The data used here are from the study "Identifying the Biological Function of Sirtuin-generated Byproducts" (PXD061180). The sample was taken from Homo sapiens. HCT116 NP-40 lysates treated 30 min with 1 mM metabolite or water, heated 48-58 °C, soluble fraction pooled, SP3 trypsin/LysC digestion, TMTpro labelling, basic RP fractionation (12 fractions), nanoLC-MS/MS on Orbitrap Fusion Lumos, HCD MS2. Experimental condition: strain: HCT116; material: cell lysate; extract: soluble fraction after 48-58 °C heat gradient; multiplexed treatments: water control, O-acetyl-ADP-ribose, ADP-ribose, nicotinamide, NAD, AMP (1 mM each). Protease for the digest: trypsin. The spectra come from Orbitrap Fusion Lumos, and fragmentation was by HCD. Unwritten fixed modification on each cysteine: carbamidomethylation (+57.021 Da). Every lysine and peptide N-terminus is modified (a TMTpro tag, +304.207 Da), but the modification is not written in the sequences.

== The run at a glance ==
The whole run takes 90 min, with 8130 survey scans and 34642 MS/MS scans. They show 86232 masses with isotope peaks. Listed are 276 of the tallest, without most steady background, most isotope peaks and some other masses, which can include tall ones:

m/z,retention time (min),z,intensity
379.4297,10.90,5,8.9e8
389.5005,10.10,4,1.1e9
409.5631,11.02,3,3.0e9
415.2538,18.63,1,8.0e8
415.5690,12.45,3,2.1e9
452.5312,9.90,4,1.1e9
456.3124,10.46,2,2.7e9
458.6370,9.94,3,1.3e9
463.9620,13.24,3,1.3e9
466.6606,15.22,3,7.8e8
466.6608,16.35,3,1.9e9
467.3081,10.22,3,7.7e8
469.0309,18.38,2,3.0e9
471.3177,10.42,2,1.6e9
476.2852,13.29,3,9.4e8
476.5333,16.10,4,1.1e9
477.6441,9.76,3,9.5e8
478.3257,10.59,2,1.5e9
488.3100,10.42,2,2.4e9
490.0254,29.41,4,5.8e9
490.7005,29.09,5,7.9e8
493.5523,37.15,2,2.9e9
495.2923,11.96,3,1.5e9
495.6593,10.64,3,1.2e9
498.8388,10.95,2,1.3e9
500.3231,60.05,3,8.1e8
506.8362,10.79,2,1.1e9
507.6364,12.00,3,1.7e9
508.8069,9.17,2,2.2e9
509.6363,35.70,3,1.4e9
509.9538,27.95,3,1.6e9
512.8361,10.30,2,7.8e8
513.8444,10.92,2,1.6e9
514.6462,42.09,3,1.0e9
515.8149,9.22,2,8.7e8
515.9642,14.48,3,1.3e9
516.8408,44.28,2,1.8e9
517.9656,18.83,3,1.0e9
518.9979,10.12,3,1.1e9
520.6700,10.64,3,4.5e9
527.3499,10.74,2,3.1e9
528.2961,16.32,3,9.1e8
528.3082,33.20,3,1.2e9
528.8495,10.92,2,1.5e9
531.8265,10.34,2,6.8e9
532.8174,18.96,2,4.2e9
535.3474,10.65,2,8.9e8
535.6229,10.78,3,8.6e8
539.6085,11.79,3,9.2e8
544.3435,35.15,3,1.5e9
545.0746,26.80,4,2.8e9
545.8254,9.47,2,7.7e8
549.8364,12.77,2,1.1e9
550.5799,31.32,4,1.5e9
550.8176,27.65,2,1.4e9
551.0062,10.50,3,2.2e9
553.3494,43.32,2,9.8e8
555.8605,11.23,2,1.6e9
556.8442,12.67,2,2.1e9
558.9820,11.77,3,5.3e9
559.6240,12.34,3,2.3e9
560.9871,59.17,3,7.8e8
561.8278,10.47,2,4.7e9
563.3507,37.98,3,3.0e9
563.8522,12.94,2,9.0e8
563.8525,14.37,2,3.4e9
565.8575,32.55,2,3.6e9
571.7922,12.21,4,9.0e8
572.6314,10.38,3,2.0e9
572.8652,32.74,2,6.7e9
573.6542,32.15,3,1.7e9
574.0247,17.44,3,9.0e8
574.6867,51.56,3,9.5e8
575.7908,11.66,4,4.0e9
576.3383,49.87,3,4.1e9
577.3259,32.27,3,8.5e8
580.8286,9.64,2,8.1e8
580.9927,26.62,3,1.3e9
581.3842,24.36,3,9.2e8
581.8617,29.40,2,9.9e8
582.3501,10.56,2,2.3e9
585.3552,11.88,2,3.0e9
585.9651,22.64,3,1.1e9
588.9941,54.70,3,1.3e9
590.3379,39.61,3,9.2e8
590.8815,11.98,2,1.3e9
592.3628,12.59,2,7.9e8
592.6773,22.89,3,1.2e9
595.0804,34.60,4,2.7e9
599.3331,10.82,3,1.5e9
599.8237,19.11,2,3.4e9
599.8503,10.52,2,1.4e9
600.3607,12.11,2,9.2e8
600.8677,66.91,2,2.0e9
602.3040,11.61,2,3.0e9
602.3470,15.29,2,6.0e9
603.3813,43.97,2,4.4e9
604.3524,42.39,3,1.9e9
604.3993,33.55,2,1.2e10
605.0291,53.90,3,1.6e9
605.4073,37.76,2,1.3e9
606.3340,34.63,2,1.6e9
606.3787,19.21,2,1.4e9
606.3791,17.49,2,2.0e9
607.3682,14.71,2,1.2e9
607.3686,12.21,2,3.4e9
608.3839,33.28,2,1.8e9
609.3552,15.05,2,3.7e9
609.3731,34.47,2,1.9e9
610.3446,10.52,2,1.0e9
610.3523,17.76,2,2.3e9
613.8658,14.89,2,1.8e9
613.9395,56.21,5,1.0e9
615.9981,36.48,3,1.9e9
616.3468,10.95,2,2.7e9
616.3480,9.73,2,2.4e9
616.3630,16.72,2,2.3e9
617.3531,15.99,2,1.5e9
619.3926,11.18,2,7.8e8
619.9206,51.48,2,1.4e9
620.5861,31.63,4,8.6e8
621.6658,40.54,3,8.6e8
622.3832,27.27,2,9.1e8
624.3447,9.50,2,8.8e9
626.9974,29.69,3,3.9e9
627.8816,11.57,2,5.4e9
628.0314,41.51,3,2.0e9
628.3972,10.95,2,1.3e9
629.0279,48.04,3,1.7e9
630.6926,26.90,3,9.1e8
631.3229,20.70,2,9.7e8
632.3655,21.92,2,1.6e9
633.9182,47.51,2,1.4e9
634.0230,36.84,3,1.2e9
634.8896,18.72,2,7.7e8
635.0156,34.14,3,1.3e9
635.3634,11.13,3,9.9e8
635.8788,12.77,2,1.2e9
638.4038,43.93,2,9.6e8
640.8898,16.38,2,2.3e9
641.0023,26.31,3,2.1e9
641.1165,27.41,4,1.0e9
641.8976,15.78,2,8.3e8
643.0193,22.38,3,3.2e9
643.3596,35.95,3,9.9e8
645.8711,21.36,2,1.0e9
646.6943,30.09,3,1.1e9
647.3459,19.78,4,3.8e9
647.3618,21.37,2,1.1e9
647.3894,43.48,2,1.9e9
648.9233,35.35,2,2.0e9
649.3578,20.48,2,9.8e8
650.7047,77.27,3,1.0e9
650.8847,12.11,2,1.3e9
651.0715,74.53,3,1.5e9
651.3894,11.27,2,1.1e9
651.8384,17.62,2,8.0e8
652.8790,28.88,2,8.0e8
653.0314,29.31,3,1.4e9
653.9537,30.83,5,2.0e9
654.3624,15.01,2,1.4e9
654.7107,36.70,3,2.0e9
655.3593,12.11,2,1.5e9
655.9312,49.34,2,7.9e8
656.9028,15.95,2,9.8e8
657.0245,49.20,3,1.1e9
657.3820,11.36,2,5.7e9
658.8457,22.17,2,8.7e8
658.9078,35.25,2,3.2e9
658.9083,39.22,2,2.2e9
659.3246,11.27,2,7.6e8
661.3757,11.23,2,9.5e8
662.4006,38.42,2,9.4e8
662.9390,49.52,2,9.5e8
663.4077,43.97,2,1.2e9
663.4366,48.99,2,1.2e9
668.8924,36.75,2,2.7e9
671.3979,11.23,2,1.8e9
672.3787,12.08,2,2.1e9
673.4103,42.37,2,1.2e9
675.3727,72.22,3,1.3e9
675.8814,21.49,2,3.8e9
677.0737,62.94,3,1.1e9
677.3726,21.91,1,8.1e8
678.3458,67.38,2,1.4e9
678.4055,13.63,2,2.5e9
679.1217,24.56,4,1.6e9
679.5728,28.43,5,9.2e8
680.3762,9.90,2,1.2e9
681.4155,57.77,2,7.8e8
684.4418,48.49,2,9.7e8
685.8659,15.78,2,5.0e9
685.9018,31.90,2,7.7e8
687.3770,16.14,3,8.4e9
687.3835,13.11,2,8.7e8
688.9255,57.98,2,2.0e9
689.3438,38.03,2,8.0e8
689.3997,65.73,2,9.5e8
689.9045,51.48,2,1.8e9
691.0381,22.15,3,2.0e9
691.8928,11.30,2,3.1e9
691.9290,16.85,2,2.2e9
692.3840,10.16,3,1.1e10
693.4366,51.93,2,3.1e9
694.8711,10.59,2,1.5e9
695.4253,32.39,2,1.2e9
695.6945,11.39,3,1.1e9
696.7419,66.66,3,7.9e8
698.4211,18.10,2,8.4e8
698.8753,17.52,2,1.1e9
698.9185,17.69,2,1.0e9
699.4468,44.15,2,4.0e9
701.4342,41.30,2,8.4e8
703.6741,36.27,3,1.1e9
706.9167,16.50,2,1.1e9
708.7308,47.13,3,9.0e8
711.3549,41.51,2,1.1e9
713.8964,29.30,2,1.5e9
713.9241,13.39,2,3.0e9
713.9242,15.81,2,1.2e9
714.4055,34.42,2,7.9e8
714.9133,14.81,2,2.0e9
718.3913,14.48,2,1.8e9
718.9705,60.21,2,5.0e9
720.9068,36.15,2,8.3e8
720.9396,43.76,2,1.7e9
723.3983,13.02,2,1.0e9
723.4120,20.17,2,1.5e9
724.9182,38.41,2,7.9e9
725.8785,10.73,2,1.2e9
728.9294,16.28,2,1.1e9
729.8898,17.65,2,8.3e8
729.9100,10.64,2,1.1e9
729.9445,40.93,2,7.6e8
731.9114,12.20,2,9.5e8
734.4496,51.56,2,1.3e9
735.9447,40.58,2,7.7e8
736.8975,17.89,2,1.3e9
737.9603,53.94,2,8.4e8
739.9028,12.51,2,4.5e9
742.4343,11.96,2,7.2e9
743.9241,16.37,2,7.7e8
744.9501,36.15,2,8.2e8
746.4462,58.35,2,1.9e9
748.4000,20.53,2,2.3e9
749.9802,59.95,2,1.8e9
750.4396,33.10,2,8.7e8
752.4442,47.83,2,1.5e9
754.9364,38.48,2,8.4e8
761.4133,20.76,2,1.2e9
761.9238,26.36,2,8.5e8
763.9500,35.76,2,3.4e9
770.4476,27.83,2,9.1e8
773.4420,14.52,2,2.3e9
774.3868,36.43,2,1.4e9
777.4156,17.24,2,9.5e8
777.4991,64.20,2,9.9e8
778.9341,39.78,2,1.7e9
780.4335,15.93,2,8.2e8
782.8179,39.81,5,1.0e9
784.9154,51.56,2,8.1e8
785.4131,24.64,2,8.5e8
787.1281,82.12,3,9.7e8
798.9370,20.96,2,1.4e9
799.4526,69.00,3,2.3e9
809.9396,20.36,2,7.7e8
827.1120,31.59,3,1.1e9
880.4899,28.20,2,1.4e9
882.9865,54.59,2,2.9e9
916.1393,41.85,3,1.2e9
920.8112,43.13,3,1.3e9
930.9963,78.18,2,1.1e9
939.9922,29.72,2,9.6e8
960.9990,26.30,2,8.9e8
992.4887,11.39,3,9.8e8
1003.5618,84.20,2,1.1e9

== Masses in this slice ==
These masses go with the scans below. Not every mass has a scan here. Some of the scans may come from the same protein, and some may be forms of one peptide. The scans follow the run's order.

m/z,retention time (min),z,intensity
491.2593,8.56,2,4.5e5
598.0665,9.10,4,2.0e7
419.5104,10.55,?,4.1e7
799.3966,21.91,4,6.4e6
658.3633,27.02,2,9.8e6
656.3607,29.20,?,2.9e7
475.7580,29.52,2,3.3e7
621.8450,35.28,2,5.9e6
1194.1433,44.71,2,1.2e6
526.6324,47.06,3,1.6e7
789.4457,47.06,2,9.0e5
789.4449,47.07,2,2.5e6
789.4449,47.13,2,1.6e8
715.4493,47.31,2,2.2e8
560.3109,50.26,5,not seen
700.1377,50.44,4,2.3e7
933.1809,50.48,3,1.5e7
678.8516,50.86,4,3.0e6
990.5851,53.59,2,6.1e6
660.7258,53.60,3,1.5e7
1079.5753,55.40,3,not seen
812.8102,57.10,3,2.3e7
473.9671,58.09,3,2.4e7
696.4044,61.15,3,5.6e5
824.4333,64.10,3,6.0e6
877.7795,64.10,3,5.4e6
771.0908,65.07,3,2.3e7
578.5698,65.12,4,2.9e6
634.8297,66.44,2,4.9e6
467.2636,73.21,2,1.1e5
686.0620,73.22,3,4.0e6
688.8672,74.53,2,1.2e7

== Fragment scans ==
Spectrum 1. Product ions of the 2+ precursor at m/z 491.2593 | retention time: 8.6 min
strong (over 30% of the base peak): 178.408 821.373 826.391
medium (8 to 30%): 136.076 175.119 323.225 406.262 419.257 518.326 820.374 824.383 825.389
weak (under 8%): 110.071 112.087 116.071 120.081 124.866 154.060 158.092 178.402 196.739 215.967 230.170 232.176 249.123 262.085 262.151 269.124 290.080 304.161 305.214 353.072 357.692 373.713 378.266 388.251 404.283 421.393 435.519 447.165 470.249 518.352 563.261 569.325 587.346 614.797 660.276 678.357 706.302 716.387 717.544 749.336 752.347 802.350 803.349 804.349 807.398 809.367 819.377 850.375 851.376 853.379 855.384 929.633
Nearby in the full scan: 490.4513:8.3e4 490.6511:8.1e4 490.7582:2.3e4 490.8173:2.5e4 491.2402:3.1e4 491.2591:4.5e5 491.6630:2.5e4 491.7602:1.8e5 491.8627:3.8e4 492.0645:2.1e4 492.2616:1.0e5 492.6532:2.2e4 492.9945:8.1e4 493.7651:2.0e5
First choice: unassigned

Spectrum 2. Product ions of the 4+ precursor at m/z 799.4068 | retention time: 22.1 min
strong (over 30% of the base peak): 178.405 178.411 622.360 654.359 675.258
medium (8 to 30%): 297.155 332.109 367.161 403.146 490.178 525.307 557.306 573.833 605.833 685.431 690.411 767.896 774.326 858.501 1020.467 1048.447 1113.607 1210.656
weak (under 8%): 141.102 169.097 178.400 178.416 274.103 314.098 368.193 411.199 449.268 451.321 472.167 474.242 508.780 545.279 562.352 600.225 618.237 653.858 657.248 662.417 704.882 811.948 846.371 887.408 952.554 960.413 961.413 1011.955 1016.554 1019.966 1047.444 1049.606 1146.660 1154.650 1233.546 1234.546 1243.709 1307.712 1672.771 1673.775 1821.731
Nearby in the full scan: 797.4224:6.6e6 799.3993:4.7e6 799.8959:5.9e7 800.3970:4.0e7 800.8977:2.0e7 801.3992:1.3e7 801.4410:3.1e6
First choice: GSLQPAPAQPPGDPAAQASVSNGEDAGGGAGR selected as M+3
Conf.: fairly high
Protein: Ubiquitin domain-containing protein UBFD1 (UBFD1, O14562)
Assignments:
| m/z | ion |
|---|---|
| 449.268 | b2+ |
| 474.242 | y6+ |
| 545.279 | y7+ |
| 562.352 | b3+ |
| 662.417 | a4+ |
| 690.411 | b4+ |
| 846.371 | y10+ |
| 858.501 | b6+ |
| 960.413 | y11+ |
| 961.413 | y11+ M+1 |
| 1047.444 | y12+ |
| 1048.447 | y12+ M+1 |
| 1154.650 | b9+ |
| 1233.546 | y14+ |
| 1234.546 | y14+ M+1 |

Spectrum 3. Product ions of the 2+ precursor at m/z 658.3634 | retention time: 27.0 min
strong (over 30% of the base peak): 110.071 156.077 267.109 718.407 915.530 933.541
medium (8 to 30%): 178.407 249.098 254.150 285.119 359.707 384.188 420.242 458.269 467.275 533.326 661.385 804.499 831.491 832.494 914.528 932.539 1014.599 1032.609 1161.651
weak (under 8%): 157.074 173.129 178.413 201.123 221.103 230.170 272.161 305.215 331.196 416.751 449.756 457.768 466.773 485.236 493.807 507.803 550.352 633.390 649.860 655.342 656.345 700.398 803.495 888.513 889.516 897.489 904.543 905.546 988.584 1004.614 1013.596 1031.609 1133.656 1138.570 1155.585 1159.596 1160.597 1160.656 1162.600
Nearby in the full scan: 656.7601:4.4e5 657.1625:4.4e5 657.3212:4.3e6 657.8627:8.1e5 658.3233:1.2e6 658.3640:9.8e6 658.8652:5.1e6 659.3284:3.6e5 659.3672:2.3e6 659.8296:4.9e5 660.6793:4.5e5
First choice: DLQGLTVEH
Conf.: high
Protein: U4/U6.U5 tri-snRNP-associated protein 1 (SART1, O43290)
Assignments:
| m/z | ion |
|---|---|
| 110.071 | imm. H |
| 156.077 | y1+ |
| 173.129 | internal-TV-CO |
| 201.123 | internal-TV |
| 254.150 | internal-GLT-H2O |
| 267.109 | y2-H2O+ |
| 272.161 | internal-GLT |
| 285.119 | y2+ |
| 305.215 | intact tag |
| 384.188 | y3+ |
| 420.242 | b1+ |
| 485.236 | y4+ |
| 533.326 | b2+ |
| 633.390 | a3+ |
| 655.342 | y6+ |
| 661.385 | b3+ |
| 700.398 | b4-H2O+ |
| 718.407 | b4+ |
| 803.495 | a5+ |
| 831.491 | b5+ |
| 904.543 | a6+ |
| 914.528 | b6-H2O+ |
| 932.539 | b6+ |
| 1013.596 | b7-H2O+ |
| 1031.609 | b7+ |
| 1160.656 | b8+ |

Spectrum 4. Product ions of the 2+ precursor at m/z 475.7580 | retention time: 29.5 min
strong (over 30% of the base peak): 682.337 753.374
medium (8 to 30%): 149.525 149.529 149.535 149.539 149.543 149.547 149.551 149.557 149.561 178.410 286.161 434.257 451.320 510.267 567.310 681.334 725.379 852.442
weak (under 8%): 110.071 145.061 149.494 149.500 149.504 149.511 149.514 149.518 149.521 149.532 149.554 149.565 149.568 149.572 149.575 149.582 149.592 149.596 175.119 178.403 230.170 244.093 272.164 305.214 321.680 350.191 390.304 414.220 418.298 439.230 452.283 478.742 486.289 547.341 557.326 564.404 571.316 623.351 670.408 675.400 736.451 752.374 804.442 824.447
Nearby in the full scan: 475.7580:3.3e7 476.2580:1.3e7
First choice: unidentified

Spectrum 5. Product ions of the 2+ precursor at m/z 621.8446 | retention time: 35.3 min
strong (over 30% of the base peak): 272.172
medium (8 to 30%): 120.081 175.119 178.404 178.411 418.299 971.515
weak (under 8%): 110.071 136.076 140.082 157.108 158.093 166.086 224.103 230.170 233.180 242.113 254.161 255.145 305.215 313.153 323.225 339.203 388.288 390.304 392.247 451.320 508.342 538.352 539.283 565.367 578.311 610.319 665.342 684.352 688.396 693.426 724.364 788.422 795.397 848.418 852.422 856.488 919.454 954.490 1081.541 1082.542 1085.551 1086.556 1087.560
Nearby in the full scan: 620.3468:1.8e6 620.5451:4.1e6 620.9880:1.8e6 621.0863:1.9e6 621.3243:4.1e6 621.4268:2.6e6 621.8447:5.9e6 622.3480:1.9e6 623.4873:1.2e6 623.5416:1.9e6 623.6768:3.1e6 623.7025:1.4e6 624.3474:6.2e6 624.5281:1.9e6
First choice: LFQYDPR
Conf.: high
Protein: Cyclic GMP-AMP phosphodiesterase SMPDL3A (SMPDL3A, Q92484)
Assignments:
| m/z | ion |
|---|---|
| 120.081 | imm. F |
| 136.076 | imm. Y |
| 157.108 | y1-H2O+ |
| 158.093 | y1-NH3+ |
| 175.119 | y1+ |
| 254.161 | y2-H2O+ |
| 255.145 | y2-NH3+ |
| 272.172 | y2+ |
| 305.215 | intact tag |
| 390.304 | a1+ |
| 418.299 | b1+ |
| 565.367 | b2+ |
| 693.426 | b3+ |
| 856.488 | b4+ |
| 954.490 | b5-NH3+ |
| 971.515 | b5+ |

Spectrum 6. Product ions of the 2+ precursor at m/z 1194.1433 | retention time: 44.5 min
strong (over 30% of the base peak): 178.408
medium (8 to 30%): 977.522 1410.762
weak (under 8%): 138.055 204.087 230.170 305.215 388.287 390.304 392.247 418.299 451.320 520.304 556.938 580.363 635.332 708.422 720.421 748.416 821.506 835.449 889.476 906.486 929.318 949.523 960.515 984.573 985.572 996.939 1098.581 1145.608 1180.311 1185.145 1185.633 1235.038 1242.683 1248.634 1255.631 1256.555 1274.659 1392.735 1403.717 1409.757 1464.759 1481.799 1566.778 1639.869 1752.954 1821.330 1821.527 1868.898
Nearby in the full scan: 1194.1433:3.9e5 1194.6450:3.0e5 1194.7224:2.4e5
First choice: SQDLSAAPAEQYLQEK selected as M+1
Conf.: fairly high
Alternative assignments: SQDLSAAPAEQ[Deamidated]YLQEK (very low)
Deamidation and a 13C precursor both add about 1 Da.
Protein: F-box only protein 11 (FBXO11, Q86XK2)
Assignments for the first candidate:
| m/z | ion |
|---|---|
| 305.215 | intact tag |
| 392.247 | b1+ |
| 451.320 | y1+ |
| 520.304 | b2+ |
| 580.363 | y2+ |
| 635.332 | b3+ |
| 708.422 | y3+ |
| 720.421 | a4+ |
| 748.416 | b4+ |
| 821.506 | y4+ |
| 835.449 | b5+ |
| 906.486 | b6+ |
| 949.523 | a7+ |
| 977.522 | b7+ |
| 984.573 | y5+ |
| 985.572 | y5+ M+1 |
| 1145.608 | b9+ |
| 1274.659 | b10+ |
| 1392.735 | y9-NH3+ |
| 1409.757 | y9+ |
| 1410.762 | y9+ M+1 |

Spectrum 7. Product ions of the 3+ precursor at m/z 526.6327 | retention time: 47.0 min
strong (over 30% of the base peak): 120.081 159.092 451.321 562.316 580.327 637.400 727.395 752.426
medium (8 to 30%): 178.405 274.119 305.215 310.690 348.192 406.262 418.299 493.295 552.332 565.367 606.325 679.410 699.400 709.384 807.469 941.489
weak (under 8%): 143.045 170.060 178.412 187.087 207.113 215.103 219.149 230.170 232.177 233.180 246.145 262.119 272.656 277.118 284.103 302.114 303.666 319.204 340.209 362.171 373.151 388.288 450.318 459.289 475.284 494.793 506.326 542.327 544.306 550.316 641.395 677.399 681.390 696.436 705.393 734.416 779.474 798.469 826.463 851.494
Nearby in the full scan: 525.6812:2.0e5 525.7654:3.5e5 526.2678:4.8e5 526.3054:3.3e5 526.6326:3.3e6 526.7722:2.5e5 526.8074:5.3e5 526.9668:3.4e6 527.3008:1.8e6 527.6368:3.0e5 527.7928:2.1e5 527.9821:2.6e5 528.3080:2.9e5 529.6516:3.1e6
First choice: TSSFVDWK
Conf.: high
Protein: AP-1 complex subunit sigma-3 (AP1S3, Q96PC3)
Assignments:
| m/z | ion |
|---|---|
| 120.081 | imm. F |
| 159.092 | imm. W |
| 215.103 | internal-VD |
| 274.119 | internal-DW-CO |
| 302.114 | internal-DW |
| 305.215 | intact tag |
| 310.690 | y2-NH3++ |
| 319.204 | y2++ |
| 362.171 | internal-FVD |
| 406.262 | b1+ |
| 451.321 | y1+ |
| 475.284 | b2-H2O+ |
| 493.295 | b2+ |
| 552.332 | a3+ |
| 562.316 | b3-H2O+ |
| 580.327 | b3+ |
| 637.400 | y2+ |
| 699.400 | a4+ |
| 709.384 | b4-H2O+ |
| 727.395 | b4+ |
| 734.416 | y3-H2O+ |
| 752.426 | y3+ |
| 798.469 | a5+ |
| 826.463 | b5+ |
| 851.494 | y4+ |
| 941.489 | b6+ |

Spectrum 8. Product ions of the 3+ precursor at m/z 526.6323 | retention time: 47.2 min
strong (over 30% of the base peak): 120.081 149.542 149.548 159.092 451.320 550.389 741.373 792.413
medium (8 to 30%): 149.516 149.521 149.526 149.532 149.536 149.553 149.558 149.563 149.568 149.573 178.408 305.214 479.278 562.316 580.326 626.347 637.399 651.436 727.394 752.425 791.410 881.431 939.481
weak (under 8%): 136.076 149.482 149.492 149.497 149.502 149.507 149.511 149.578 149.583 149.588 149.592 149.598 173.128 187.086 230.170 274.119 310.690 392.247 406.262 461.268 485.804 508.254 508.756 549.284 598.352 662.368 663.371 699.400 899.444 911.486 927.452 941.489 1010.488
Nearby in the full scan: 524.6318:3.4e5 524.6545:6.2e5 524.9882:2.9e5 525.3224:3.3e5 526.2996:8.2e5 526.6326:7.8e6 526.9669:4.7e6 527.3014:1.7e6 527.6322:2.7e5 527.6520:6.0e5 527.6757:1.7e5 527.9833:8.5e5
Same precursor as scan 7 and at about the same time. Shared peaks include scan 7's b1+, b3+, b4+, b6+, y1+, y2+ and y3+.
First choice: TSSFVDWK
Conf.: high
Protein: AP-1 complex subunit sigma-3 (AP1S3, Q96PC3)
Assignments:
| m/z | ion |
|---|---|
| 120.081 | imm. F |
| 159.092 | imm. W |
| 305.214 | intact tag |
| 310.690 | y2-NH3++ |
| 406.262 | b1+ |
| 451.320 | y1+ |
| 562.316 | b3-H2O+ |
| 580.326 | b3+ |
| 637.399 | y2+ |
| 699.400 | a4+ |
| 727.394 | b4+ |
| 752.425 | y3+ |
| 941.489 | b6+ |

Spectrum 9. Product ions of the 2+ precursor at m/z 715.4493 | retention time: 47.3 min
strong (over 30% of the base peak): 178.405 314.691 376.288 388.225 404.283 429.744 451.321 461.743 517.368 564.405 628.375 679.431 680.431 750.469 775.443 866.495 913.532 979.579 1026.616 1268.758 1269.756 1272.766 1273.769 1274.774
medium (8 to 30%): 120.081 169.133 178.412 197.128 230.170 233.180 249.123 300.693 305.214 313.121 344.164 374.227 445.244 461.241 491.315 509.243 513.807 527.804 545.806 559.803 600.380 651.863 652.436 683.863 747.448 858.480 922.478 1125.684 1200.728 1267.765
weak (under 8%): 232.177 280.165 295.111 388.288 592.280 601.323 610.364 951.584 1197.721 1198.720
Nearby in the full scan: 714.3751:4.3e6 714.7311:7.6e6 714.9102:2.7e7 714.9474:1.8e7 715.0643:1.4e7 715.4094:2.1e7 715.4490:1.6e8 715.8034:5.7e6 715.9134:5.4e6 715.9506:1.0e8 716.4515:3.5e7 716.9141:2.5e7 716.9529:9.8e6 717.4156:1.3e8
First choice: VLYADIK
Conf.: high
Protein: Heterogeneous nuclear ribonucleoprotein M (HNRNPM, P52272)
Assignments:
| m/z | ion |
|---|---|
| 305.214 | intact tag |
| 376.288 | a1+ |
| 404.283 | b1+ |
| 451.321 | y1+ |
| 513.807 | y6++ |
| 517.368 | b2+ |
| 564.405 | y2+ |
| 652.436 | a3+ |
| 679.431 | y3+ |
| 680.431 | b3+ |
| 750.469 | y4+ |
| 866.495 | b5+ |
| 913.532 | y5+ |
| 951.584 | a6+ |
| 979.579 | b6+ |
| 1026.616 | y6+ |

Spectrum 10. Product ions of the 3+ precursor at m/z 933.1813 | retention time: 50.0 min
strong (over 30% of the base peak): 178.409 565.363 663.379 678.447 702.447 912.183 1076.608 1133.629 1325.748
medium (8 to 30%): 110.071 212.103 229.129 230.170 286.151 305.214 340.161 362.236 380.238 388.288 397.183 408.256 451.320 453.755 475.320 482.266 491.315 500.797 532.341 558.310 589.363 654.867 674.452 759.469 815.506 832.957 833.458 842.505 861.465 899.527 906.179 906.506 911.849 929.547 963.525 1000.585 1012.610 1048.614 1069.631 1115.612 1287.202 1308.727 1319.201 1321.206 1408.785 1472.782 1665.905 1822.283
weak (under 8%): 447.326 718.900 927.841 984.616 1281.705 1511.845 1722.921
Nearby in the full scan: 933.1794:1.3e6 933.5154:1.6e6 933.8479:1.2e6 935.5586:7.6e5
First choice: GLGGIGM[Oxidation]GLGPGGQPIDANHLNK
Conf.: high
Protein: Heterogeneous nuclear ribonucleoprotein M (HNRNPM, P52272)
Assignments:
| m/z | ion |
|---|---|
| 110.071 | imm. H |
| 212.103 | internal-GPG |
| 305.214 | intact tag |
| 340.161 | internal-PGGQ |
| 362.236 | b1+ |
| 408.256 | y4++ |
| 447.326 | a2+ |
| 451.320 | y1+ |
| 475.320 | b2+ |
| 500.797 | y6++ |
| 532.341 | b3+ |
| 558.310 | y7++ |
| 565.363 | y2+ |
| 589.363 | b4+ |
| 654.867 | y9-NH3++ |
| 663.379 | y9++ |
| 674.452 | a5+ |
| 678.447 | y3+ |
| 702.447 | b5+ |
| 718.900 | y10-NH3++ |
| 759.469 | b6+ |
| 815.506 | y4+ |
| 832.957 | y13++ |
| 833.458 | y13++ M+1 |
| 842.505 | b7-CH4SO+ |
| 861.465 | y14++ |
| 899.527 | b8-CH4SO+ |
| 906.506 | b7+ |
| 911.849 | precursor-CH4SO+++ |
| 929.547 | y5+ |
| 963.525 | b8+ |
| 1000.585 | y6+ |
| 1012.610 | b9-CH4SO+ |
| 1048.614 | a9+ |
| 1069.631 | b10-CH4SO+ |
| 1076.608 | b9+ |
| 1115.612 | y7+ |
| 1133.629 | b10+ |
| 1308.727 | y9-NH3+ |
| 1325.748 | y9+ |
| 1408.785 | b14-CH4SO+ |
| 1472.782 | b14+ |
| 1665.905 | b16-NH3+ |

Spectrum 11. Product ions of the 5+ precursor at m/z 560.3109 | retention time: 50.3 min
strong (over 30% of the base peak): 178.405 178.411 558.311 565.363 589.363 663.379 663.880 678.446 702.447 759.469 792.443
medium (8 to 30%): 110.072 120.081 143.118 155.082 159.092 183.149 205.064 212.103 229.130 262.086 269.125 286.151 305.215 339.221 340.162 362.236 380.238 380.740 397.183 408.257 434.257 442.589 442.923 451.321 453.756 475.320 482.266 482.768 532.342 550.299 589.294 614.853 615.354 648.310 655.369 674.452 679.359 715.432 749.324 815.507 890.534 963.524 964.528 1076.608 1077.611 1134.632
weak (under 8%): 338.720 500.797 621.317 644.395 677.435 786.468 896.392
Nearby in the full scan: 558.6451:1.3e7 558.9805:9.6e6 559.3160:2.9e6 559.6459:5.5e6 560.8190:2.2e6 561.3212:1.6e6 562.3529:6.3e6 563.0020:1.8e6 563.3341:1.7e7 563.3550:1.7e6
Same neutral mass as scan 10, at another charge and at about the same time. Recurring here: that scan's y1+, y2+, y3+, y4+, y4++, y6++, y7++ and y9++.
First choice: GLGGIGM[Oxidation]GLGPGGQPIDANHLNK
Conf.: high
Protein: Heterogeneous nuclear ribonucleoprotein M (HNRNPM, P52272)
Assignments:
| m/z | ion |
|---|---|
| 110.072 | imm. H |
| 155.082 | internal-GP |
| 205.064 | internal-GM[Oxidation] |
| 212.103 | internal-GPG |
| 262.086 | internal-GM[Oxidation]G |
| 269.125 | internal-GPGG |
| 305.215 | intact tag |
| 340.162 | internal-PGGQ |
| 362.236 | b1+ |
| 408.257 | y4++ |
| 442.589 | y9+++ |
| 451.321 | y1+ |
| 475.320 | b2+ |
| 500.797 | y6++ |
| 532.342 | b3+ |
| 550.299 | internal-PGGQPI |
| 558.311 | y7++ |
| 565.363 | y2+ |
| 589.363 | b4+ |
| 614.853 | y8++ |
| 615.354 | y8++ M+1 |
| 648.310 | internal-PIDANH |
| 663.379 | y9++ |
| 663.880 | y9++ M+1 |
| 674.452 | a5+ |
| 678.446 | y3+ |
| 702.447 | b5+ |
| 759.469 | b6+ |
| 815.507 | y4+ |
| 963.524 | b8+ |
| 964.528 | b8+ M+1 |
| 1076.608 | b9+ |
| 1077.611 | b9+ M+1 |

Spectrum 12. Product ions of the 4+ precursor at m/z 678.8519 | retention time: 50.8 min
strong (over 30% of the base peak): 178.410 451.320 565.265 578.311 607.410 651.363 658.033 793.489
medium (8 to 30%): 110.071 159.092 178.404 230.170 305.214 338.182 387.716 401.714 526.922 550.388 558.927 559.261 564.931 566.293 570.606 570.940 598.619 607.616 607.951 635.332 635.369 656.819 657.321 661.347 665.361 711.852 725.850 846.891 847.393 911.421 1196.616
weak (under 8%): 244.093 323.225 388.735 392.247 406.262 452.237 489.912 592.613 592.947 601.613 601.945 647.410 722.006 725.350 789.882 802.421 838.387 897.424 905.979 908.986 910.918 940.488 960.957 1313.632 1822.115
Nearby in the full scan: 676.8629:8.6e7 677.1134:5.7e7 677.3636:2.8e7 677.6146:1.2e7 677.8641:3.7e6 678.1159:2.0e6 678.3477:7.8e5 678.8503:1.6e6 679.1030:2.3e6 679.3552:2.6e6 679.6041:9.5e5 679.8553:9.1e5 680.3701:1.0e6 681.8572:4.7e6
First choice: TCVHTFFDHQDQVWGVK
Conf.: high
Protein: Superkiller complex protein 8 (SKIC8, Q9GZS3)
Assignments:
| m/z | ion |
|---|---|
| 110.071 | imm. H |
| 159.092 | imm. W |
| 305.214 | intact tag |
| 338.182 | internal-VHT |
| 388.735 | y4-NH3++ |
| 401.714 | b4++ |
| 406.262 | b1+ |
| 451.320 | y1+ |
| 452.237 | b5++ |
| 550.388 | y2+ |
| 564.931 | b11+++ |
| 565.265 | b11+++ M+1 |
| 566.293 | b2+ |
| 607.410 | y3+ |
| 607.616 | b12+++ |
| 607.951 | b12+++ M+1 |
| 656.819 | b8++ |
| 657.321 | b8++ M+1 |
| 665.361 | b3+ |
| 725.350 | b9++ |
| 793.489 | y4+ |
| 802.421 | b4+ |
| 846.891 | b11++ |
| 847.393 | b11++ M+1 |
| 910.918 | b12++ |

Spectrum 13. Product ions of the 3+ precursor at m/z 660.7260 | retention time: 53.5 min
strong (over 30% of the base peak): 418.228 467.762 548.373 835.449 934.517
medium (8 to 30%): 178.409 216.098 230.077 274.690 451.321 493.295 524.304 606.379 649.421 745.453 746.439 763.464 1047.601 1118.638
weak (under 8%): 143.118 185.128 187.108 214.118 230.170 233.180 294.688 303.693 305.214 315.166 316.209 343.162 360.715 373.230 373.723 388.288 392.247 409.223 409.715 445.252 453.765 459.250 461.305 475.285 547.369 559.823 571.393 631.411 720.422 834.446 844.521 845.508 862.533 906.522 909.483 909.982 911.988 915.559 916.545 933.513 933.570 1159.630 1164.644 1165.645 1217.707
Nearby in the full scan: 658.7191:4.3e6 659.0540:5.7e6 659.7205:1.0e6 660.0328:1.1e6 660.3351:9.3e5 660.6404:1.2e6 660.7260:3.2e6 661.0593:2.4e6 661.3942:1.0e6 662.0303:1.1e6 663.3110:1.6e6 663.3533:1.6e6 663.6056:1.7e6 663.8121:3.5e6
First choice: STINDVLAVNTPK
Conf.: high
Protein: Ubiquitin domain-containing protein UBFD1 (UBFD1, O14562)
Assignments:
| m/z | ion |
|---|---|
| 185.128 | internal-LA |
| 214.118 | internal-VN |
| 216.098 | internal-NT |
| 230.077 | internal-ND |
| 274.690 | y2++ |
| 305.214 | intact tag |
| 315.166 | internal-VNT |
| 316.209 | y3-H2O++ |
| 343.162 | internal-IND |
| 373.230 | y4-H2O++ |
| 373.723 | y4-NH3++ |
| 392.247 | b1+ |
| 451.321 | y1+ |
| 475.285 | b2-H2O+ |
| 493.295 | b2+ |
| 548.373 | y2+ |
| 606.379 | b3+ |
| 631.411 | y3-H2O+ |
| 649.421 | y3+ |
| 720.422 | b4+ |
| 745.453 | y4-H2O+ |
| 746.439 | y4-NH3+ |
| 763.464 | y4+ |
| 835.449 | b5+ |
| 844.521 | y5-H2O+ |
| 845.508 | y5-NH3+ |
| 862.533 | y5+ |
| 906.522 | a6+ |
| 915.559 | y6-H2O+ |
| 916.545 | y6-NH3+ |
| 933.570 | y6+ |
| 934.517 | b6+ |
| 1047.601 | b7+ |
| 1118.638 | b8+ |
| 1217.707 | b9+ |

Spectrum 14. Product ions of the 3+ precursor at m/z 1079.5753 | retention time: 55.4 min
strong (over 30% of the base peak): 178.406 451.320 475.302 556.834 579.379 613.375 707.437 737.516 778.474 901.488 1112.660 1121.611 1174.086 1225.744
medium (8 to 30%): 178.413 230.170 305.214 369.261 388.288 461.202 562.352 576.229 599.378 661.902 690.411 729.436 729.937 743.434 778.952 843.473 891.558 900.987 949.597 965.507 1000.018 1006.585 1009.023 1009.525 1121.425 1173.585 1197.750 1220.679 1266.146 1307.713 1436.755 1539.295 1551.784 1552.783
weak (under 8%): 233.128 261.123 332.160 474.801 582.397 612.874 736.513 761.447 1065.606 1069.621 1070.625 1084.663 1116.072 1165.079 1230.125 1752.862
First choice: KPDYLPYAEDESVDDLAQQK
Conf.: high
Protein: U4/U6.U5 tri-snRNP-associated protein 1 (SART1, O43290)
Assignments:
| m/z | ion |
|---|---|
| 233.128 | internal-PY-CO |
| 261.123 | internal-PY |
| 305.214 | intact tag |
| 332.160 | internal-PYA |
| 369.261 | b1++ |
| 451.320 | y1+ |
| 461.202 | internal-PYAE |
| 475.302 | b3++ |
| 556.834 | b4++ |
| 562.352 | y2-NH3+ |
| 576.229 | internal-PYAED |
| 579.379 | y2+ |
| 613.375 | b5++ |
| 661.902 | b6++ |
| 690.411 | y3-NH3+ |
| 707.437 | y3+ |
| 737.516 | b1+ |
| 743.434 | b7++ |
| 761.447 | y4-NH3+ |
| 778.474 | y4+ |
| 778.952 | b8++ |
| 843.473 | b9++ |
| 891.558 | y5+ |
| 900.987 | b10++ |
| 901.488 | b10++ M+1 |
| 949.597 | b3+ |
| 965.507 | b11++ |
| 1000.018 | b12-H2O++ |
| 1006.585 | y6+ |
| 1009.023 | b12++ |
| 1009.525 | b12++ M+1 |
| 1084.663 | a4+ |
| 1112.660 | b4+ |
| 1116.072 | b14++ |
| 1121.611 | y7+ |
| 1165.079 | b15-NH3++ |
| 1173.585 | b15++ |
| 1174.086 | b15++ M+1 |
| 1197.750 | a5+ |
| 1220.679 | y8+ |
| 1225.744 | b5+ |
| 1230.125 | b16++ |
| 1307.713 | y9+ |
| 1436.755 | y10+ |
| 1551.784 | y11+ |
| 1552.783 | y11+ M+1 |

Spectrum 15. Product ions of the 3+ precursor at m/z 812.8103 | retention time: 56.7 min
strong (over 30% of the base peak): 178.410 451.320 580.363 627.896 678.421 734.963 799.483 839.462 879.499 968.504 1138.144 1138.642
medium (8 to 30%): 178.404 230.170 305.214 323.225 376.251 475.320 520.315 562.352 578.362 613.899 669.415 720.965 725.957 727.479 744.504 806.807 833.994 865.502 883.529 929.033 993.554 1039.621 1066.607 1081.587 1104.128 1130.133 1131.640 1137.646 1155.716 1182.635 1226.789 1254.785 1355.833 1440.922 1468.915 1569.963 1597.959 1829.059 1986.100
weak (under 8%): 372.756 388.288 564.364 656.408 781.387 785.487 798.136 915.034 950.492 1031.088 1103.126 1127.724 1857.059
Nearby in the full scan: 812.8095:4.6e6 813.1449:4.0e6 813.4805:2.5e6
First choice: AVLRPSGAVVTLECVEK
Conf.: high
Protein: Nitric oxide synthase-interacting protein (NOSIP, Q9Y314)
Assignments:
| m/z | ion |
|---|---|
| 305.214 | intact tag |
| 372.756 | b4++ |
| 376.251 | b1+ |
| 451.320 | y1+ |
| 475.320 | b2+ |
| 520.315 | b8-NH3++ |
| 562.352 | y2-H2O+ |
| 578.362 | b9++ |
| 580.363 | y2+ |
| 627.896 | b10++ |
| 669.415 | b11-H2O++ |
| 678.421 | b11++ |
| 725.957 | b12-H2O++ |
| 727.479 | b4-NH3+ |
| 734.963 | b12++ |
| 744.504 | b4+ |
| 799.483 | b13++ |
| 806.807 | precursor-H2O+++ |
| 839.462 | y4+ |
| 879.499 | b14++ |
| 929.033 | b15++ |
| 950.492 | y5-H2O+ |
| 968.504 | y5+ |
| 993.554 | b16++ |
| 1031.088 | y16++ |
| 1039.621 | b8-NH3+ |
| 1081.587 | y6+ |
| 1127.724 | a9+ |
| 1155.716 | b9+ |
| 1182.635 | y7+ |
| 1226.789 | a10+ |
| 1254.785 | b10+ |
| 1355.833 | b11+ |
| 1440.922 | a12+ |
| 1468.915 | b12+ |
| 1569.963 | a13+ |
| 1597.959 | b13+ |
| 1829.059 | a15+ |
| 1857.059 | b15+ |
| 1986.100 | b16+ |

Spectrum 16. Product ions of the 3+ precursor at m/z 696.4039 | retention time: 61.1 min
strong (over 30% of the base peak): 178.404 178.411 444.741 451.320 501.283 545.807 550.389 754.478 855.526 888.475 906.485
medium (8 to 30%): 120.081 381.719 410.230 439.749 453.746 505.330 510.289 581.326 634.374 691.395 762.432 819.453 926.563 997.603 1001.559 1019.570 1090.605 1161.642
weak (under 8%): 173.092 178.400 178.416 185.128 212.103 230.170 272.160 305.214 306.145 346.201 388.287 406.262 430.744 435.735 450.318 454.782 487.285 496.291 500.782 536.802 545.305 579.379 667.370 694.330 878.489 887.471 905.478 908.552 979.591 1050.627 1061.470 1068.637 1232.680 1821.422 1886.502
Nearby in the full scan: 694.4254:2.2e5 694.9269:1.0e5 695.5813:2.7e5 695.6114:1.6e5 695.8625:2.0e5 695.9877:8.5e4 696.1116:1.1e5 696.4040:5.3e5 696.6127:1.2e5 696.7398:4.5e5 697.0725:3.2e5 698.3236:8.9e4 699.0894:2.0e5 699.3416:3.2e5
First choice: TVEGAGSIAAATGFVK
Conf.: high
Protein: Alpha-synuclein (SNCA, P37840)
Assignments:
| m/z | ion |
|---|---|
| 120.081 | imm. F |
| 173.092 | internal-AT |
| 185.128 | internal-IA |
| 272.160 | internal-SIA |
| 305.214 | intact tag |
| 306.145 | internal-TGF |
| 406.262 | b1+ |
| 451.320 | y1+ |
| 454.782 | y6-H2O++ |
| 505.330 | b2+ |
| 550.389 | y2+ |
| 634.374 | b3+ |
| 691.395 | b4+ |
| 754.478 | y4+ |
| 762.432 | b5+ |
| 819.453 | b6+ |
| 855.526 | y5+ |
| 878.489 | a7+ |
| 888.475 | b7-H2O+ |
| 906.485 | b7+ |
| 908.552 | y6-H2O+ |
| 926.563 | y6+ |
| 979.591 | y7-H2O+ |
| 997.603 | y7+ |
| 1001.559 | b8-H2O+ |
| 1019.570 | b8+ |
| 1050.627 | y8-H2O+ |
| 1068.637 | y8+ |
| 1090.605 | b9+ |
| 1161.642 | b10+ |
| 1232.680 | b11+ |

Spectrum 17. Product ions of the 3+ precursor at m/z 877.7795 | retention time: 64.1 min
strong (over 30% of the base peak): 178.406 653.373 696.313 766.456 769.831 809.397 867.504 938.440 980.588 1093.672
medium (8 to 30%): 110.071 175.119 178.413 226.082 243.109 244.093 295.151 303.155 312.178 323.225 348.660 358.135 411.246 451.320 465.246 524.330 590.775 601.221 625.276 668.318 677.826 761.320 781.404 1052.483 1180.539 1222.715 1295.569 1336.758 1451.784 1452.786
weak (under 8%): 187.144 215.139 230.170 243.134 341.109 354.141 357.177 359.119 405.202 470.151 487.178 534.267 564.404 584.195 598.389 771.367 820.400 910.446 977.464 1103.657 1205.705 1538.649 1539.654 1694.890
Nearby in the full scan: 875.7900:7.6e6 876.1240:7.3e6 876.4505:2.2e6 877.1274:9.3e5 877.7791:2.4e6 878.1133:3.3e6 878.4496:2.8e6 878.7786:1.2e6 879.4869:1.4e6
First choice: CCAIENQDNELLTLEIVHR
Conf.: high
Protein: AP-1 complex subunit sigma-3 (AP1S3, Q96PC3)
Assignments:
| m/z | ion |
|---|---|
| 110.071 | imm. H |
| 175.119 | y1+ |
| 187.144 | internal-LT-CO |
| 215.139 | internal-LT |
| 226.082 | internal-EN-H2O |
| 243.109 | internal-NQ |
| 243.134 | internal-IE |
| 244.093 | internal-EN |
| 295.151 | y2-NH3+ |
| 312.178 | y2+ |
| 341.109 | internal-DNE-H2O |
| 357.177 | internal-IEN |
| 358.135 | internal-NQD |
| 359.119 | internal-DNE |
| 411.246 | y3+ |
| 465.246 | b1+ |
| 487.178 | internal-ENQD |
| 524.330 | y4+ |
| 625.276 | b2+ |
| 653.373 | y5+ |
| 668.318 | a3+ |
| 696.313 | b3+ |
| 766.456 | y6+ |
| 781.404 | a4+ |
| 809.397 | b4+ |
| 867.504 | y7+ |
| 910.446 | a5+ |
| 938.440 | b5+ |
| 980.588 | y8+ |
| 1052.483 | b6+ |
| 1093.672 | y9+ |
| 1180.539 | b7+ |
| 1222.715 | y10+ |
| 1295.569 | b8+ |
| 1336.758 | y11+ |
| 1451.784 | y12+ |
| 1452.786 | y12+ M+1 |
| 1538.649 | b10+ |
| 1539.654 | b10+ M+1 |

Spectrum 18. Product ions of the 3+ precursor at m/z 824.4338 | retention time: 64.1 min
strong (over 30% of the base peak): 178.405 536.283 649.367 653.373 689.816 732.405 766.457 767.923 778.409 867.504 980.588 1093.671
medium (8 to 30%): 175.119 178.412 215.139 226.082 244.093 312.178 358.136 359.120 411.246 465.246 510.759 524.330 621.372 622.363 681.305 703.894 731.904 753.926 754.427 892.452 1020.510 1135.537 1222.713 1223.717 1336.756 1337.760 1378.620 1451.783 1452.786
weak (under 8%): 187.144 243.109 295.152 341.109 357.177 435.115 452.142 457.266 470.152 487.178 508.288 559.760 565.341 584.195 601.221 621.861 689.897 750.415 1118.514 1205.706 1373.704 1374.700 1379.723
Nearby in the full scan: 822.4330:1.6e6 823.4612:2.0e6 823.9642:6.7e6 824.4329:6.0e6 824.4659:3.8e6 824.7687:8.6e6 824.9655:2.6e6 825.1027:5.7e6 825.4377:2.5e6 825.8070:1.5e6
Compared with scan 17, the neutral mass is about 160.04 Da lighter. The two peak together, so the shorter may have broken off the longer in the ion source. The peaks in common include that scan's y5+, y6+, y7+, y8+, y9+, y10+, y11+ and y12+. Shifted by that mass: scan 17's b3+ to 536.283 (b2+ here), b4+ to 649.367 (b3+ here), b5+ to 778.409 (b4+ here), b6+ to 892.452 (b5+ here), b7+ to 1020.510 (b6+ here).
First choice: CAIENQDNELLTLEIVHR
Conf.: high
Protein: AP-1 complex subunit sigma-3 (AP1S3, Q96PC3)
Assignments:
| m/z | ion |
|---|---|
| 175.119 | y1+ |
| 187.144 | internal-LT-CO |
| 215.139 | internal-LT |
| 226.082 | internal-EN-H2O |
| 243.109 | internal-NQ |
| 244.093 | internal-EN |
| 295.152 | y2-NH3+ |
| 312.178 | y2+ |
| 341.109 | internal-DNE-H2O |
| 357.177 | internal-IEN |
| 358.136 | internal-NQD |
| 359.120 | internal-DNE |
| 411.246 | y3+ |
| 457.266 | internal-ELLT |
| 465.246 | b1+ |
| 487.178 | internal-ENQD |
| 508.288 | a2+ |
| 524.330 | y4+ |
| 536.283 | b2+ |
| 621.372 | a3+ |
| 649.367 | b3+ |
| 653.373 | y5+ |
| 750.415 | a4+ |
| 766.457 | y6+ |
| 778.409 | b4+ |
| 867.504 | y7+ |
| 892.452 | b5+ |
| 980.588 | y8+ |
| 1020.510 | b6+ |
| 1093.671 | y9+ |
| 1118.514 | b7-NH3+ |
| 1135.537 | b7+ |
| 1222.713 | y10+ |
| 1223.717 | y10+ M+1 |
| 1336.756 | y11+ |
| 1337.760 | y11+ M+1 |
| 1378.620 | b9+ |
| 1451.783 | y12+ |
| 1452.786 | y12+ M+1 |

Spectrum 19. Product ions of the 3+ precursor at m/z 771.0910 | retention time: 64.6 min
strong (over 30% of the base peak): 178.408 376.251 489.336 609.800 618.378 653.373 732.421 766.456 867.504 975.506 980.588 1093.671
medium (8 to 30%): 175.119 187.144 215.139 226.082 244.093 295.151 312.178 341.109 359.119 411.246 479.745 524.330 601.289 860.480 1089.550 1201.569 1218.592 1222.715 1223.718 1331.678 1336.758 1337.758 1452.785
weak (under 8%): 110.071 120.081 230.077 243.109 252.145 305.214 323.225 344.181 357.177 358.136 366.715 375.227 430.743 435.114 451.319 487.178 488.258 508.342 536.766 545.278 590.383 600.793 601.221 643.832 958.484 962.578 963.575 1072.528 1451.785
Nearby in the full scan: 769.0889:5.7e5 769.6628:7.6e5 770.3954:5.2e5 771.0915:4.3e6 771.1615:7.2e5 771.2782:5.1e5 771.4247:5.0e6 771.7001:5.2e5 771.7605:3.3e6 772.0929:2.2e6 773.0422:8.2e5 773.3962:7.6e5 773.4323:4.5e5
Relative to scan 18, the neutral mass is about 160.03 Da lighter. Recurring here: scan 18's y5+, y6+, y7+, y8+, y9+, y10+, y11+ and y12+. Shifted by that mass: that scan's b2+ to 376.251 (b1+ here), b3+ to 489.336 (b2+ here), b4+ to 618.378 (b3+ here), b5+ to 732.421 (b4+ here), b6+ to 860.480 (b5+ here).
First choice: AIENQDNELLTLEIVHR
Conf.: high
Protein: AP-1 complex subunit sigma-3 (AP1S3, Q96PC3)
Assignments:
| m/z | ion |
|---|---|
| 110.071 | imm. H |
| 175.119 | y1+ |
| 187.144 | internal-LT-CO |
| 215.139 | internal-LT |
| 226.082 | internal-EN-H2O |
| 230.077 | internal-DN |
| 243.109 | internal-NQ |
| 244.093 | internal-EN |
| 295.151 | y2-NH3+ |
| 305.214 | intact tag |
| 312.178 | y2+ |
| 341.109 | internal-DNE-H2O |
| 344.181 | internal-TLE |
| 357.177 | internal-IEN |
| 358.136 | internal-NQD |
| 359.119 | internal-DNE |
| 376.251 | b1+ |
| 411.246 | y3+ |
| 487.178 | internal-ENQD |
| 489.336 | b2+ |
| 524.330 | y4+ |
| 590.383 | a3+ |
| 618.378 | b3+ |
| 653.373 | y5+ |
| 732.421 | b4+ |
| 766.456 | y6+ |
| 860.480 | b5+ |
| 867.504 | y7+ |
| 958.484 | b6-NH3+ |
| 962.578 | y8-H2O+ |
| 963.575 | y8-H2O+ M+1 |
| 975.506 | b6+ |
| 980.588 | y8+ |
| 1072.528 | b7-NH3+ |
| 1089.550 | b7+ |
| 1093.671 | y9+ |
| 1201.569 | b8-NH3+ |
| 1218.592 | b8+ |
| 1222.715 | y10+ |
| 1223.718 | y10+ M+1 |
| 1331.678 | b9+ |
| 1336.758 | y11+ |
| 1337.758 | y11+ M+1 |
| 1451.785 | y12+ |
| 1452.785 | y12+ M+1 |

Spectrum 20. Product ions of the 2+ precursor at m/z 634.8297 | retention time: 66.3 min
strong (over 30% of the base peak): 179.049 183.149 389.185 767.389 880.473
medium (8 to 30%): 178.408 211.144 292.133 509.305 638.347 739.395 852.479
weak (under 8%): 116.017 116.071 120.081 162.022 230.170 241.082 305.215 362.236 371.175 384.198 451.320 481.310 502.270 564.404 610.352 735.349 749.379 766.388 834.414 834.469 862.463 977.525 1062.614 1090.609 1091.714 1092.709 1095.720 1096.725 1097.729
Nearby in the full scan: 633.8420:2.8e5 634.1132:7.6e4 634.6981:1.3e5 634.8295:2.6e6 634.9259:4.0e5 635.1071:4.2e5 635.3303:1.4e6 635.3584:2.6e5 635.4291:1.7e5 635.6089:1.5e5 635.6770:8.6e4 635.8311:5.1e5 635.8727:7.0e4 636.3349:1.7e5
First choice: GFEELPLC
Conf.: high
Protein: Histone-lysine N-methyltransferase EHMT2 (EHMT2, Q96KQ7)
Assignments:
| m/z | ion |
|---|---|
| 120.081 | imm. F |
| 179.049 | y1+ |
| 183.149 | internal-LP-CO |
| 211.144 | internal-LP |
| 292.133 | y2+ |
| 305.215 | intact tag |
| 362.236 | b1+ |
| 371.175 | y3-H2O+ |
| 389.185 | y3+ |
| 481.310 | a2+ |
| 502.270 | y4+ |
| 509.305 | b2+ |
| 610.352 | a3+ |
| 638.347 | b3+ |
| 739.395 | a4+ |
| 749.379 | b4-H2O+ |
| 767.389 | b4+ |
| 852.479 | a5+ |
| 862.463 | b5-H2O+ |
| 880.473 | b5+ |
| 977.525 | b6+ |
| 1062.614 | a7+ |
| 1090.609 | b7+ |

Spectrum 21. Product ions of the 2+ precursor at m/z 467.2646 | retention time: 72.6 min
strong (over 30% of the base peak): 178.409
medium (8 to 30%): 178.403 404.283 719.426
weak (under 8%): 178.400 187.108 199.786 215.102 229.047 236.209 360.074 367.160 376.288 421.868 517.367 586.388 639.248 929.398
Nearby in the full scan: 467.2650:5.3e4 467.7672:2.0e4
First choice: no confident match

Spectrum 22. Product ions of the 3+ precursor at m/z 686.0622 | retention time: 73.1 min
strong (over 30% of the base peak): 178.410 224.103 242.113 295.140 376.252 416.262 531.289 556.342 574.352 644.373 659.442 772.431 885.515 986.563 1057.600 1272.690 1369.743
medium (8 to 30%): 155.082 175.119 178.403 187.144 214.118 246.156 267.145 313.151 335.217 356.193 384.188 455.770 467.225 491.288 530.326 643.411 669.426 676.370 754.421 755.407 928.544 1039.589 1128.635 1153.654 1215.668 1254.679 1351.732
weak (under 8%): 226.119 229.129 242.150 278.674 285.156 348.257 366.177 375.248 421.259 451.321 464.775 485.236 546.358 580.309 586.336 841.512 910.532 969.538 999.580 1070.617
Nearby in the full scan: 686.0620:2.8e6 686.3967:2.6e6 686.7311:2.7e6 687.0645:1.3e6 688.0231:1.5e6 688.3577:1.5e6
First choice: APTLPGSAATLQLDGLAR
Conf.: high
Protein: Mediator of RNA polymerase II transcription subunit 16 (MED16, Q9Y2X0)
Assignments:
| m/z | ion |
|---|---|
| 155.082 | internal-PG |
| 175.119 | y1+ |
| 224.103 | internal-PGS-H2O |
| 229.129 | y2-NH3+ |
| 242.113 | internal-PGS |
| 242.150 | internal-LQ |
| 246.156 | y2+ |
| 313.151 | internal-PGSA |
| 348.257 | a1+ |
| 376.252 | b1+ |
| 384.188 | internal-PGSAA |
| 416.262 | y4+ |
| 485.236 | internal-PGSAAT |
| 531.289 | y5+ |
| 546.358 | a3+ |
| 556.342 | b3-H2O+ |
| 574.352 | b3+ |
| 644.373 | y6+ |
| 669.426 | b4-H2O+ |
| 676.370 | y14-H2O++ |
| 754.421 | y7-H2O+ |
| 755.407 | y7-NH3+ |
| 772.431 | y7+ |
| 841.512 | b6+ |
| 885.515 | y8+ |
| 910.532 | b7-H2O+ |
| 928.544 | b7+ |
| 969.538 | y9-NH3+ |
| 986.563 | y9+ |
| 999.580 | b8+ |
| 1039.589 | y10-H2O+ |
| 1057.600 | y10+ |
| 1070.617 | b9+ |
| 1128.635 | y11+ |
| 1153.654 | b10-H2O+ |
| 1215.668 | y12+ |
| 1254.679 | y13-H2O+ |
| 1272.690 | y13+ |
| 1351.732 | y14-H2O+ |
| 1369.743 | y14+ |

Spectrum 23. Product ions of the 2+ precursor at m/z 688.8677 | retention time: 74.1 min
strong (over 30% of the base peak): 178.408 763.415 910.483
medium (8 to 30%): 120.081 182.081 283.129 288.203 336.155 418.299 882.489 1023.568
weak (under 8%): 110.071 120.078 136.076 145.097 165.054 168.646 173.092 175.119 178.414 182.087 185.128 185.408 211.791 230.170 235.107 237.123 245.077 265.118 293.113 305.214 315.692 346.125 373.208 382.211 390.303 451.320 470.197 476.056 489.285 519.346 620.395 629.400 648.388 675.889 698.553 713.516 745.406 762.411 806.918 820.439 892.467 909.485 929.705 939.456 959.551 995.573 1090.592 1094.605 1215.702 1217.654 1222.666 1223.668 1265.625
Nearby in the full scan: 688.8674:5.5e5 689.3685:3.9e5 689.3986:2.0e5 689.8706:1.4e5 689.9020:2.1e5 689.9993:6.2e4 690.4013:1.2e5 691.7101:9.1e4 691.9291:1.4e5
First choice: ITEDFIATY
Conf.: high
Protein: 17S U2 SnRNP complex component HTATSF1 (HTATSF1, O43719)
Assignments:
| m/z | ion |
|---|---|
| 120.081 | imm. F |
| 136.076 | imm. Y |
| 145.097 | internal-AT-CO |
| 173.092 | internal-AT |
| 182.081 | y1+ |
| 185.128 | internal-IA |
| 245.077 | internal-ED |
| 265.118 | y2-H2O+ |
| 283.129 | y2+ |
| 305.214 | intact tag |
| 336.155 | y3-H2O+ |
| 346.125 | internal-TED |
| 390.303 | a1+ |
| 418.299 | b1+ |
| 519.346 | b2+ |
| 620.395 | a3+ |
| 648.388 | b3+ |
| 745.406 | b4-H2O+ |
| 763.415 | b4+ |
| 882.489 | a5+ |
| 892.467 | b5-H2O+ |
| 910.483 | b5+ |
| 995.573 | a6+ |
| 1023.568 | b6+ |
| 1094.605 | b7+ |

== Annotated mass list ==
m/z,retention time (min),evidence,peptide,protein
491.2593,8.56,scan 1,no label,-
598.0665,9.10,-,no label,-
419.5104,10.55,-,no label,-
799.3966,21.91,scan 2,GSLQPAPAQPPGDPAAQASVSNGEDAGGGAGR selected as M+3,UBFD1
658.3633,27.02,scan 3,DLQGLTVEH,SART1
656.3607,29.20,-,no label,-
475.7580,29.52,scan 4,no label,-
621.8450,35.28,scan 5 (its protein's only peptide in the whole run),LFQYDPR,SMPDL3A (rests on one peptide)
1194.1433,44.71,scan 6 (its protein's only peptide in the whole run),SQDLSAAPAEQYLQEK selected as M+1,FBXO11 (rests on one peptide)
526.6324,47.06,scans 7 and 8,TSSFVDWK,AP1S3
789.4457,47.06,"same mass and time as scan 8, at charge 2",TSSFVDWK,AP1S3
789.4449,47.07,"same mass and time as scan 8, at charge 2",TSSFVDWK,AP1S3
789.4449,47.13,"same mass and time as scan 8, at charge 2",TSSFVDWK,AP1S3
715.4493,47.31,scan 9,VLYADIK,HNRNPM
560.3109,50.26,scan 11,GLGGIGM[Oxidation]GLGPGGQPIDANHLNK,HNRNPM
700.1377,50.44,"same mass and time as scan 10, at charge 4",GLGGIGM[Oxidation]GLGPGGQPIDANHLNK,HNRNPM
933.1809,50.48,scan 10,GLGGIGM[Oxidation]GLGPGGQPIDANHLNK,HNRNPM
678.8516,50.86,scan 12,TCVHTFFDHQDQVWGVK,SKIC8
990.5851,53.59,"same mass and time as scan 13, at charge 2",STINDVLAVNTPK,UBFD1
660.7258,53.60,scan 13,STINDVLAVNTPK,UBFD1
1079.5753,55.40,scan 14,KPDYLPYAEDESVDDLAQQK,SART1
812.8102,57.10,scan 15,AVLRPSGAVVTLECVEK,NOSIP
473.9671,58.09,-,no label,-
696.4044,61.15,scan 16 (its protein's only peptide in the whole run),TVEGAGSIAAATGFVK,SNCA (rests on one peptide)
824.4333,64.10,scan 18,CAIENQDNELLTLEIVHR,AP1S3
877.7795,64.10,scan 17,CCAIENQDNELLTLEIVHR,AP1S3
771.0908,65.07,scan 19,AIENQDNELLTLEIVHR,AP1S3
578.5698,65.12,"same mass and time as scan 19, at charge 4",AIENQDNELLTLEIVHR,AP1S3
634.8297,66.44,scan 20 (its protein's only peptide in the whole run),GFEELPLC,EHMT2 (rests on one peptide)
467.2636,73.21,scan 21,no label,-
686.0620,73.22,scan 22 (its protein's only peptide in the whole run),APTLPGSAATLQLDGLAR,MED16 (rests on one peptide)
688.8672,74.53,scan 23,ITEDFIATY,HTATSF1

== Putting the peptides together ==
- Scans 2 and 13: 2 peptides of Ubiquitin domain-containing protein UBFD1 (UBFD1, O14562). These scans cover residues 52-83 and 155-167 of its 309 residues.
- Scans 3 and 14: 2 peptides of U4/U6.U5 tri-snRNP-associated protein 1 (SART1, O43290). These scans cover residues 253-261 and 310-329 of its 800 residues.
- Scans 7, 8, 17, 18 and 19: 4 peptides of AP-1 complex subunit sigma-3 (AP1S3, Q96PC3). These scans cover residues 46-53 and 68-86 of its 154 residues.
- Scans 9, 10 and 11: 2 peptides of Heterogeneous nuclear ribonucleoprotein M (HNRNPM, P52272). These scans cover residues 300-322 and 679-685 of its 730 residues.